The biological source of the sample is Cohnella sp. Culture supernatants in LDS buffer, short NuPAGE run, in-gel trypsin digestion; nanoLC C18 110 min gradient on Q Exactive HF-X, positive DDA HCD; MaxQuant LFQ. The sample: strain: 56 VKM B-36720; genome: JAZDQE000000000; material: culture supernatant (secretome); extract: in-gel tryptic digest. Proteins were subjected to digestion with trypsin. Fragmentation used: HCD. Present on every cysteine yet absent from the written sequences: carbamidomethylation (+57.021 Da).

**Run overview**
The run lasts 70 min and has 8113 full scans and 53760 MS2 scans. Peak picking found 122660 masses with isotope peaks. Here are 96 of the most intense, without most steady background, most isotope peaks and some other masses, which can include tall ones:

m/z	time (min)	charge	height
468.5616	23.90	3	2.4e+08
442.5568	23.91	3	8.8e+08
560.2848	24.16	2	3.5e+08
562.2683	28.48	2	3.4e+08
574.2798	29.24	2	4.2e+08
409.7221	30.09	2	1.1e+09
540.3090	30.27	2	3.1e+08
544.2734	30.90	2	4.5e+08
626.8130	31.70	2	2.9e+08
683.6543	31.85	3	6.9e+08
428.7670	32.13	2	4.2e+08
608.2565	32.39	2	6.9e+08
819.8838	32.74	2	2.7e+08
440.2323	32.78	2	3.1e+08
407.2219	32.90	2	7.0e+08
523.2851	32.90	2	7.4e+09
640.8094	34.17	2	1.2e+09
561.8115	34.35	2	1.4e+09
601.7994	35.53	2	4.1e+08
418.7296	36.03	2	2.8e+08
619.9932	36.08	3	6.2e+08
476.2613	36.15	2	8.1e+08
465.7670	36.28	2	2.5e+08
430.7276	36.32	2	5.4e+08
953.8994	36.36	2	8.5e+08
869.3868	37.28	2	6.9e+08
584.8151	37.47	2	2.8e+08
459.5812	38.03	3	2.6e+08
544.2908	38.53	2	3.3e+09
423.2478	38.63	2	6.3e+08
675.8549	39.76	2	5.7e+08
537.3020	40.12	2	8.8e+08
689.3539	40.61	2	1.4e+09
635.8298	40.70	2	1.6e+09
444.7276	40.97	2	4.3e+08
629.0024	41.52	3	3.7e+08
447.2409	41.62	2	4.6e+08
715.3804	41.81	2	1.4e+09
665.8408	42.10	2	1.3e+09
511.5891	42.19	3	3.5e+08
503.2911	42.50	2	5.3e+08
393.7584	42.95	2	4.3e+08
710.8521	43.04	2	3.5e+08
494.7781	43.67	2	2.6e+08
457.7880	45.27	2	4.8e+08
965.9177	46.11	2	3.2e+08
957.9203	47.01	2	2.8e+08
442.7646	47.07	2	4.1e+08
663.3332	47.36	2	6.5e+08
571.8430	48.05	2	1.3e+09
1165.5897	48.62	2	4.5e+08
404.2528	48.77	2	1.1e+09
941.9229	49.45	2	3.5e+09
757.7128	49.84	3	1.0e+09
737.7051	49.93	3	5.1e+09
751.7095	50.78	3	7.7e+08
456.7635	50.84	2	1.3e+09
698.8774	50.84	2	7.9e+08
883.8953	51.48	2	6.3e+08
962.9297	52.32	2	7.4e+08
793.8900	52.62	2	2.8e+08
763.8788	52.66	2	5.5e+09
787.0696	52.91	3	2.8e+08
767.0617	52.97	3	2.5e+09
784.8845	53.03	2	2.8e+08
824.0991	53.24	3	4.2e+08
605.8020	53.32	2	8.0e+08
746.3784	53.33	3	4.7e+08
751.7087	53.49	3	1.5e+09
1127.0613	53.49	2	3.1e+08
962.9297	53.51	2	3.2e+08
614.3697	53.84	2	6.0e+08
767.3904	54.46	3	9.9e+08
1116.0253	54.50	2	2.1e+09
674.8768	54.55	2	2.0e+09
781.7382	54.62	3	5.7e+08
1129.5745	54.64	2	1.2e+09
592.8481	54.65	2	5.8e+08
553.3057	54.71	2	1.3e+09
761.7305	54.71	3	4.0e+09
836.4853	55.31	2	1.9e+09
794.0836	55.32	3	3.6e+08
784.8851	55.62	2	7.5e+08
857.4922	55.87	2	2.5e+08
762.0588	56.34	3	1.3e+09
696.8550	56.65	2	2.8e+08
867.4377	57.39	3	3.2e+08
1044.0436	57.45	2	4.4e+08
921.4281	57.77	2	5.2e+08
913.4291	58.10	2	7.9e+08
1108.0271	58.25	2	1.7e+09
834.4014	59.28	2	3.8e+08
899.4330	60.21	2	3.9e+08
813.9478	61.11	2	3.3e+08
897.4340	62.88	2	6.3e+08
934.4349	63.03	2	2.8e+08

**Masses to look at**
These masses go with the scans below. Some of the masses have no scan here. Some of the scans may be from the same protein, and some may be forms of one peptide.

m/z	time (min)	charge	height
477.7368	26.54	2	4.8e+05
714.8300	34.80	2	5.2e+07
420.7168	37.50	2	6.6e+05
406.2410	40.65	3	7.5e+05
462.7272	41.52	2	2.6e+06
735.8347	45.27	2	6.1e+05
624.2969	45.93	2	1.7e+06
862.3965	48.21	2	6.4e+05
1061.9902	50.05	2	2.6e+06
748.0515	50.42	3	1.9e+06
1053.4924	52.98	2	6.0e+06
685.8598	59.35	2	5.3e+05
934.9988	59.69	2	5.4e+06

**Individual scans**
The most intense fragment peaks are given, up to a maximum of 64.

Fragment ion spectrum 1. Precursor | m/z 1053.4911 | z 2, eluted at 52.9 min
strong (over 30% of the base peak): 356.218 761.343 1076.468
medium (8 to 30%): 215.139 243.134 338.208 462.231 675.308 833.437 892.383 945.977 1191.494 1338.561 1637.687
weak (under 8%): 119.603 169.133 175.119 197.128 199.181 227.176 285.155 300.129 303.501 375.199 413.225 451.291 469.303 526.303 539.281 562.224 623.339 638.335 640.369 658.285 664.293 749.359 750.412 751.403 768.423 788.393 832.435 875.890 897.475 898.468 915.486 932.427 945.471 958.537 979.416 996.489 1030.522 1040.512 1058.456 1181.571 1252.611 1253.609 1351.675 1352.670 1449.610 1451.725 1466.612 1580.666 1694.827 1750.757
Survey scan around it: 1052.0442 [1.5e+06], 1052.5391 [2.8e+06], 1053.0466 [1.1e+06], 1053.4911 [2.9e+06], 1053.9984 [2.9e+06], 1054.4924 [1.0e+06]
What each peak is: 175.119 -> y1 +R; 375.199 -> y3 +AE; 462.231 -> y4 +S; 664.293 -> y6 +SD; 761.343 -> y7 +P; 892.383 -> y8 +M; 979.416 -> y9 +S; 1076.468 -> y10 +P; 1191.494 -> y11 +D; 1338.561 -> y12 +F; 1466.612 -> y13 +Q; 1580.666 -> y14 +N; 1637.687 -> y15 +G; 1750.757 -> y16 +L; 875.890 -> y16 2+; 932.427 -> y17 2+ +L; 243.134 -> b2 +EI; 356.218 -> b3 +L; 469.303 -> b4 +L; 640.369 -> b6 +GN; 768.423 -> b7 +Q; 915.486 -> b8 +F; 1030.522 -> b9 +D; 1058.456 -> y10-H2O; 338.208 -> b3-H2O; 451.291 -> b4-H2O; 623.339 -> b6-NH3; 750.412 -> b7-H2O; 751.403 -> b7-NH3; 897.475 -> b8-H2O; 898.468 -> b8-NH3; 215.139 -> a2; 199.181 -> internal IL-CO; 227.176 -> internal IL; 285.155 -> internal LGN; 300.129 -> internal GNQ
Matches: {"EILLGNQFDPSMPSDSAER": "firm"}
Protein: Gfo/Idh/MocA family oxidoreductase (KB449_19410, A0ABT6TJY5, Cohnella hashimotonis)

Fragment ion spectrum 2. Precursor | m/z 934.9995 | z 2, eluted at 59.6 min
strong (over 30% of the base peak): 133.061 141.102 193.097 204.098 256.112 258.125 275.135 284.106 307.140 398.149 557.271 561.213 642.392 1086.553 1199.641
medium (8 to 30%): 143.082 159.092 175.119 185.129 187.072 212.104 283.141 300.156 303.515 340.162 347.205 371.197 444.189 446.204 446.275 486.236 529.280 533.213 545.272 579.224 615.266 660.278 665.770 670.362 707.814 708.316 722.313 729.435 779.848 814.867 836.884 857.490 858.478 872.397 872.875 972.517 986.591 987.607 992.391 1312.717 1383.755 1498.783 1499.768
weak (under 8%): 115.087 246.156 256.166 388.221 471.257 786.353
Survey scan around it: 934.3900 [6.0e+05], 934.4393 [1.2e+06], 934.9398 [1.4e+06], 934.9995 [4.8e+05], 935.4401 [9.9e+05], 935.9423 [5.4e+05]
What each peak is: 175.119 -> y1 +R; 246.156 -> y2 +A; 347.205 -> y3 +T; 446.275 -> y4 +V; 729.435 -> y7 +AP[Oxidation]V; 857.490 -> y8 +Q; 972.517 -> y9 +D; 1086.553 -> y10 +N; 1199.641 -> y11 +L; 1312.717 -> y12 +I; 1383.755 -> y13 +A; 1498.783 -> y14 +D; 258.125 -> b2 +AW; 486.236 -> b4 +ID; 557.271 -> b5 +A; 670.362 -> b6 +I; 529.280 -> a5; 300.156 -> internal IDA; 159.092 -> imm W
Matches: {"AWIDAILNDQAP[Oxidation]VVTAR": "speculative"}
Protein: Gfo/Idh/MocA family oxidoreductase (KB449_19410, A0ABT6TJY5, Cohnella hashimotonis), if the peptide is right

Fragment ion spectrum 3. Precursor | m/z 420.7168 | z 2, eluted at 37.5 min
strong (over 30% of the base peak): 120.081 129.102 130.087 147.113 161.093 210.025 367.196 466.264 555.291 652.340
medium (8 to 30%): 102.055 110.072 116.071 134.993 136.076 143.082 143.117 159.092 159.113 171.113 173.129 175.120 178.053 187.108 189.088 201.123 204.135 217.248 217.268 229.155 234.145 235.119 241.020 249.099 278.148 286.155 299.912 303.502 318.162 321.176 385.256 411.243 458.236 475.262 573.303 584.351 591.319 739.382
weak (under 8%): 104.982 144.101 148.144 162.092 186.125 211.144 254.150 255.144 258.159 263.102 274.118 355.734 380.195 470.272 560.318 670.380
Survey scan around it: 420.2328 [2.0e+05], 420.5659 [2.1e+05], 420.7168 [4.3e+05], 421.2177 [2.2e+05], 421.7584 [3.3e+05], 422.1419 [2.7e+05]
What each peak is: 147.113 -> y1 +K; 204.135 -> y2 +G; 367.196 -> y3 +Y; 466.264 -> y4 +V; 652.340 -> y5 +W; 739.382 -> y6 +S; 189.088 -> b2 +TS; 129.102 -> y1-H2O; 130.087 -> y1-NH3; 186.125 -> y2-H2O; 187.108 -> y2-NH3; 318.162 -> y5-NH3 2+; 161.093 -> a2; 136.076 -> imm Y; 159.092 -> imm W
Matches: {"TSWVYGK": "firm"}
Protein: dTDP-4-dehydrorhamnose reductase (DFP98_107128, A0A3D9KD07, Cohnella phaseoli)

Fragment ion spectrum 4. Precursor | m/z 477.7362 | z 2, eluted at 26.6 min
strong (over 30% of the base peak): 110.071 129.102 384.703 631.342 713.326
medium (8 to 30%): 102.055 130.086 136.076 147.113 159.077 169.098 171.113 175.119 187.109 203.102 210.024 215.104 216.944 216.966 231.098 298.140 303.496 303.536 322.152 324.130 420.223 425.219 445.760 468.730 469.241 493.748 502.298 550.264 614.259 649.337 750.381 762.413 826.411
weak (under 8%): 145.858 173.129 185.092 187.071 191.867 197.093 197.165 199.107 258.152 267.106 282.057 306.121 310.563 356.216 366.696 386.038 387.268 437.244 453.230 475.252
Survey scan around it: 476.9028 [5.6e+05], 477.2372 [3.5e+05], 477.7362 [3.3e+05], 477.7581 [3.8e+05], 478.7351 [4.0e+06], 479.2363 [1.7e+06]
What each peak is: 175.119 -> y1 +R; 387.268 -> y3 +VI; 502.298 -> y4 +D; 631.342 -> y5 +E; 384.703 -> y6 2+ +H; 420.223 -> y7 2+ +A; 187.071 -> b2 +DA; 324.130 -> b3 +H; 306.121 -> b3-H2O; 159.077 -> a2; 468.730 -> precursor-H2O 2+; 102.055 -> imm E; 110.071 -> imm H
Matches: {"DAHEDVIR": "good"}
Protein: TatD family hydrolase (KB449_31155, A0ABT6TRG5, Cohnella hashimotonis)

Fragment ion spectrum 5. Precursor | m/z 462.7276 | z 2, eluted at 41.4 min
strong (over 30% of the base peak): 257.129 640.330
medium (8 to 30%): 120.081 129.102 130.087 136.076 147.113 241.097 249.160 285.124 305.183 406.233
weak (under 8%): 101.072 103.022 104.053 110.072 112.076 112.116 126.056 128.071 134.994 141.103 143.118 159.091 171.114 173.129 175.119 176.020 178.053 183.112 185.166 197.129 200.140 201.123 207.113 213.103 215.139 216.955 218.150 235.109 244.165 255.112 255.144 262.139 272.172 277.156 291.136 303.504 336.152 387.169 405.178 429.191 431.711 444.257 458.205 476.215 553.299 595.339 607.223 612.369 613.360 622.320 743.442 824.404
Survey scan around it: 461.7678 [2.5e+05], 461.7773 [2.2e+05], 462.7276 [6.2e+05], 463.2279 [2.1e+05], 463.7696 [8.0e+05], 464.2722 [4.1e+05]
What each peak is: -
Matches: unidentified

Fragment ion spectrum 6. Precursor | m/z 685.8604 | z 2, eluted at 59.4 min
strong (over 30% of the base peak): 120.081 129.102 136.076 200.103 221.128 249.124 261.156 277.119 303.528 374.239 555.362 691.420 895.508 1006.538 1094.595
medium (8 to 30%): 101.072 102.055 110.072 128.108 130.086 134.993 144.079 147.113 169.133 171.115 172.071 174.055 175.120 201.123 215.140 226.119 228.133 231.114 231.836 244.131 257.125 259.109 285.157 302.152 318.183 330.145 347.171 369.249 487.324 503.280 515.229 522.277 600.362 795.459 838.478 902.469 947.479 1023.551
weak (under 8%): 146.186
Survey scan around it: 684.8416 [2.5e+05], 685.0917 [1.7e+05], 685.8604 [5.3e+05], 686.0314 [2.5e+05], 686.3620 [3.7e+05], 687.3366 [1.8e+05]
What each peak is: 147.113 -> y1 +K; 261.156 -> y2 +N; 374.239 -> y3 +L; 487.324 -> y4 +L; 691.420 -> y6 +GF; 838.478 -> y7 +F; 895.508 -> y8 +G; 1023.551 -> y9 +Q; 1094.595 -> y10 +A; 277.119 -> b2 +EF; 129.102 -> y1-H2O; 130.086 -> y1-NH3; 244.131 -> y2-NH3; 1006.538 -> y9-NH3; 259.109 -> b2-H2O; 330.145 -> b3-H2O; 515.229 -> b5-H2O; 102.055 -> a1; 249.124 -> a2; 200.103 -> internal AQ; 228.133 -> internal LN; 257.125 -> internal AQG; 318.183 -> internal GFL; 347.171 -> internal FAQ; 101.072 -> imm Q; 120.081 -> imm F
Matches: {"EFAQGFGFLLNK": "firm"}
Protein: Putative aldouronate transport system substrate-binding protein (DFP98_12782, A0A3D9IMG8, Cohnella phaseoli)

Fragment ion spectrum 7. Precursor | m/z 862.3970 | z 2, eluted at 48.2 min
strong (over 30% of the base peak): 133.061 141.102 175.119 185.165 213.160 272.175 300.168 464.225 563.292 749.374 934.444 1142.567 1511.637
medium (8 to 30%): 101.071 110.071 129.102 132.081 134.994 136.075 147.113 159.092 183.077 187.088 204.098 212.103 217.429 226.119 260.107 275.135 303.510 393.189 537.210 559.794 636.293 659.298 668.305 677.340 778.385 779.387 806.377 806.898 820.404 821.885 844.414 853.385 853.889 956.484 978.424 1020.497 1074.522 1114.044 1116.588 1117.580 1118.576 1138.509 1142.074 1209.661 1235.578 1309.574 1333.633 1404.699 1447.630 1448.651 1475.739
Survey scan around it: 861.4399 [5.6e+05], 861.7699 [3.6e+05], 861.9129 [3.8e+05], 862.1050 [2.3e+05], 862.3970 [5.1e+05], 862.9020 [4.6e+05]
What each peak is: 175.119 -> y1 +R; 393.189 -> y2 +W[Dioxidation]; 464.225 -> y3 +A; 563.292 -> y4 +V; 749.374 -> y5 +W; 820.404 -> y6 +A; 1138.509 -> y9 +GM[Oxidation]N; 1309.574 -> y11 +GN; 1511.637 -> y13 +SD; 213.160 -> b2 +IV; 1447.630 -> y13-CH4SO; 185.165 -> a2; 853.385 -> precursor-H2O 2+; 853.889 -> precursor-NH3 2+; 159.092 -> imm W
Matches: {"IVSDGNGM[Oxidation]NAWVAW[Dioxidation]R": "good"}
Protein: Lysozyme C (LYZ, P00698, Gallus gallus), a common contaminant

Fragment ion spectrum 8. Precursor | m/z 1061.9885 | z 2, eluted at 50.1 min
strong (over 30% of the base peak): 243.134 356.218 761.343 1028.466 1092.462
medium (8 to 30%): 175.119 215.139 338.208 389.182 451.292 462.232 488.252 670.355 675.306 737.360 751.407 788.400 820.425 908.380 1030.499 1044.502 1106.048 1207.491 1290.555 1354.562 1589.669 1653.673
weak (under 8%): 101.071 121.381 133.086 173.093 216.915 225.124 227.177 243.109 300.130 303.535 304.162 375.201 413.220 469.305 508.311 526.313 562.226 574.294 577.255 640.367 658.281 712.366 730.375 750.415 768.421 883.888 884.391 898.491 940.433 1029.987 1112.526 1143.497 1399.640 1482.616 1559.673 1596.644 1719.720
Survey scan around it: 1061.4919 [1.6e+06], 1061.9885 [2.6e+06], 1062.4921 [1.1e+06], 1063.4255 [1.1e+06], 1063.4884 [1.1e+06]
What each peak is: 175.119 -> y1 +R; 304.162 -> y2 +E; 375.201 -> y3 +A; 462.232 -> y4 +S; 577.255 -> y5 +D; 761.343 -> y7 +PS; 908.380 -> y8 +M[Oxidation]; 1092.462 -> y10 +PS; 1207.491 -> y11 +D; 1354.562 -> y12 +F; 1482.616 -> y13 +Q; 1596.644 -> y14 +N; 1653.673 -> y15 +G; 883.888 -> y16 2+ +L; 940.433 -> y17 2+ +L; 243.134 -> b2 +EI; 356.218 -> b3 +L; 469.305 -> b4 +L; 640.367 -> b6 +GN; 768.421 -> b7 +Q; 1028.466 -> y10-CH4SO; 1143.497 -> y11-CH4SO; 1290.555 -> y12-CH4SO; 225.124 -> b2-H2O; 338.208 -> b3-H2O; 451.292 -> b4-H2O; 508.311 -> b5-H2O; 750.415 -> b7-H2O; 751.407 -> b7-NH3; 215.139 -> a2; 227.177 -> internal IL; 243.109 -> internal NQ; 300.130 -> internal GNQ; 101.071 -> imm Q; 884.391 -> y16 2+ M+1
Matches: {"EILLGNQFDPSM[Oxidation]PSDSAER picked at isotope +1": "firm"}
Protein: Gfo/Idh/MocA family oxidoreductase (KB449_19410, A0ABT6TJY5, Cohnella hashimotonis)

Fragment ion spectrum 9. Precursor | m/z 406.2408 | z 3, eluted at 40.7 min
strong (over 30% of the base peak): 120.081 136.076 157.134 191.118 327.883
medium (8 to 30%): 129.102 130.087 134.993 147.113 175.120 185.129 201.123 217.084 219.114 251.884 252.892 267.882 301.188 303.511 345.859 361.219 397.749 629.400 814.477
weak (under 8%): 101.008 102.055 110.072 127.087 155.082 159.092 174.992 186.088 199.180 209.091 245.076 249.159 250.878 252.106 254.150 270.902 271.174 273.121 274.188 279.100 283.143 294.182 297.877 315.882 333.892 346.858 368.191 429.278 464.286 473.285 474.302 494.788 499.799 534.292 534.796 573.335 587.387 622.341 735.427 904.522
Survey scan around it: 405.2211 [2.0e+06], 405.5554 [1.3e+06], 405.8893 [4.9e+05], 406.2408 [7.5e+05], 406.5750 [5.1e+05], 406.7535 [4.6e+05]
What each peak is: 147.113 -> y1 +K; 301.188 -> y3 +PG; 429.278 -> y4 +K; 629.400 -> y6 +SL; 814.477 -> y8 +GQ; 464.286 -> y9 2+ +I; 499.799 -> y10 2+ +A; 573.335 -> y11 2+ +F; 219.114 -> b2 +AF; 129.102 -> y1-H2O; 130.087 -> y1-NH3; 191.118 -> a2; 273.121 -> internal GQS; 120.081 -> imm F
Matches: {"AFAIGQSLKPGK": "firm"}
Protein: Putative aldouronate transport system substrate-binding protein (DFP98_12782, A0A3D9IMG8, Cohnella phaseoli)

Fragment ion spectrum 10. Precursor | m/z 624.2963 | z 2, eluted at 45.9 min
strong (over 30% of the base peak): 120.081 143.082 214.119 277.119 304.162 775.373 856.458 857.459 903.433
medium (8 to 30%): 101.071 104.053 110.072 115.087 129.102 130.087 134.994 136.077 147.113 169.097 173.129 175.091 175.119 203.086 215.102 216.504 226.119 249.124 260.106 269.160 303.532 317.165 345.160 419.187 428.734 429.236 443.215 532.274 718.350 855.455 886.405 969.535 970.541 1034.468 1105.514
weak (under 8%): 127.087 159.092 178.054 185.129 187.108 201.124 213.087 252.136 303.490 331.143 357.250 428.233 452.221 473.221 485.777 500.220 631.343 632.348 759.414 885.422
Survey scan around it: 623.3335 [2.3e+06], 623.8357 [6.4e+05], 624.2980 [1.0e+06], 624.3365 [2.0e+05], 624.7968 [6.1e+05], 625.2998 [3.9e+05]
What each peak is: 175.119 -> y1 +R; 304.162 -> y2 +E; 419.187 -> y3 +D; 532.274 -> y4 +I; 718.350 -> y5 +W; 775.373 -> y6 +G; 903.433 -> y7 +Q; 452.221 -> y7 2+; 1034.468 -> y8 +M; 1105.514 -> y9 +A; 143.082 -> b2 +AA; 214.119 -> b3 +A; 345.160 -> b4 +M; 473.221 -> b5 +Q; 885.422 -> y7-H2O; 886.405 -> y7-NH3; 443.215 -> y7-H2O 2+; 115.087 -> a2; 317.165 -> a4; 175.091 -> internal AM-CO; 203.086 -> internal AM; 260.106 -> internal MQ; 331.143 -> internal AMQ; 101.071 -> imm Q; 104.053 -> imm M; 159.092 -> imm W
Matches: {"AAAMQGWIDER": "firm"}
Protein: Delta-aminolevulinic acid dehydratase (hemB, A0ABT6TFW1, Cohnella hashimotonis)

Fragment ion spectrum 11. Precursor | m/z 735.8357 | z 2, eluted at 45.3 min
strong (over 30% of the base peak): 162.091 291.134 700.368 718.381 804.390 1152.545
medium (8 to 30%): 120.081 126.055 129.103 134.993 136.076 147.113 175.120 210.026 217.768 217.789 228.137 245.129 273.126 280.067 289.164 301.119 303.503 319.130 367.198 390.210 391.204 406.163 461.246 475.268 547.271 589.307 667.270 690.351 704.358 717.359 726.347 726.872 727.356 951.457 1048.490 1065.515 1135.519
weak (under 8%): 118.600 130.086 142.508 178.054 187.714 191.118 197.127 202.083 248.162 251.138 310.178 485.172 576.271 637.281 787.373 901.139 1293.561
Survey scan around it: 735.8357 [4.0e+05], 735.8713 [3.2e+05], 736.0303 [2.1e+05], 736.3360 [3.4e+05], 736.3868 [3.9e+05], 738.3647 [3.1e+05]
What each peak is: 175.120 -> y1 +R; 289.164 -> y2 +N; 390.210 -> y3 +T; 461.246 -> y4 +A; 589.307 -> y5 +Q; 690.351 -> y6 +T; 804.390 -> y7 +N; 951.457 -> y8 +F; 1065.515 -> y9 +N; 1152.545 -> y10 +S; 319.130 -> b2 +[Acetyl]-FE; 406.163 -> b3 +S; 667.270 -> b5 +NF; 787.373 -> y7-NH3; 1048.490 -> y9-NH3; 1135.519 -> y10-NH3; 301.119 -> b2-H2O; 162.091 -> a1; 291.134 -> a2; 202.083 -> internal SN; 120.081 -> imm F
Matches: {"[Acetyl]-FESNFNTQATNR": "fair"}
Protein: Lysozyme C (LYZ, P00698, Gallus gallus), a common contaminant, if the peptide is right

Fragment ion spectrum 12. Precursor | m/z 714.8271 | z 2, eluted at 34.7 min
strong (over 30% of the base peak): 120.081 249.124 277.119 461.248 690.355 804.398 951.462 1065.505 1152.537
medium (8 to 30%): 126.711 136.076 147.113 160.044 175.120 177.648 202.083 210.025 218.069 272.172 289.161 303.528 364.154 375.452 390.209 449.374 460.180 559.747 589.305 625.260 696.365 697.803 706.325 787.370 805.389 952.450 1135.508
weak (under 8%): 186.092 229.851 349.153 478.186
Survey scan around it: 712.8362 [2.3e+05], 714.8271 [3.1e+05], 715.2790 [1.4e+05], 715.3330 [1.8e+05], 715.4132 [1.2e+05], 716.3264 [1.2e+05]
What each peak is: 175.120 -> y1 +R; 289.161 -> y2 +N; 390.209 -> y3 +T; 461.248 -> y4 +A; 589.305 -> y5 +Q; 690.355 -> y6 +T; 804.398 -> y7 +N; 951.462 -> y8 +F; 1065.505 -> y9 +N; 1152.537 -> y10 +S; 277.119 -> b2 +FE; 364.154 -> b3 +S; 478.186 -> b4 +N; 625.260 -> b5 +F; 787.370 -> y7-NH3; 1135.508 -> y10-NH3; 460.180 -> b4-H2O; 249.124 -> a2; 706.325 -> precursor-NH3 2+; 202.083 -> internal SN; 349.153 -> internal SNF; 120.081 -> imm F
Matches: {"FESNFNTQATNR": "firm"}
Protein: Lysozyme C (LYZ, P00698, Gallus gallus), a common contaminant

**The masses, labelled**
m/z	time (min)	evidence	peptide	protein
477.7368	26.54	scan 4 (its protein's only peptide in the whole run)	DAHEDVIR	TatD family hydrolase (A0ABT6TRG5) (rests on one peptide)
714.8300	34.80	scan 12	FESNFNTQATNR	LYZ of Gallus gallus, a contaminant
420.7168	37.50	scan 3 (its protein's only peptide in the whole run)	TSWVYGK	dTDP-4-dehydrorhamnose reductase (A0A3D9KD07) (rests on one peptide)
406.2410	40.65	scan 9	AFAIGQSLKPGK	Putative aldouronate transport system substrate-binding protein (A0A3D9IMG8)
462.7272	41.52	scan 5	unknown	-
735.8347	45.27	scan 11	[Acetyl]-FESNFNTQATNR (uncertain)	LYZ of Gallus gallus, a contaminant, if the peptide is right
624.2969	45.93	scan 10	AAAMQGWIDER	hemB
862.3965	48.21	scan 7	IVSDGNGM[Oxidation]NAWVAW[Dioxidation]R	LYZ of Gallus gallus, a contaminant
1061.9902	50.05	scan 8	EILLGNQFDPSM[Oxidation]PSDSAER picked at isotope +1	Gfo/Idh/MocA family oxidoreductase (A0ABT6TJY5)
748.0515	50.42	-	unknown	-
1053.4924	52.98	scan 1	EILLGNQFDPSMPSDSAER	Gfo/Idh/MocA family oxidoreductase (A0ABT6TJY5)
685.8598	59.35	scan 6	EFAQGFGFLLNK	Putative aldouronate transport system substrate-binding protein (A0A3D9IMG8)
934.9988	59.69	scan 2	AWIDAILNDQAP[Oxidation]VVTAR (only a guess)	Gfo/Idh/MocA family oxidoreductase (A0ABT6TJY5), if the peptide is right

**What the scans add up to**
- Scans 6 and 9: 2 peptides of Putative aldouronate transport system substrate-binding protein (DFP98_12782, A0A3D9IMG8, Cohnella phaseoli). These scans cover residues 175-186 and 296-307 of its 509 residues.
- Scans 7 and 12: 2 peptides of Lysozyme C (LYZ, P00698, Gallus gallus), a common contaminant. These scans cover residues 52-63 and 116-130 of its 147 residues. Scan 11 may belong here too.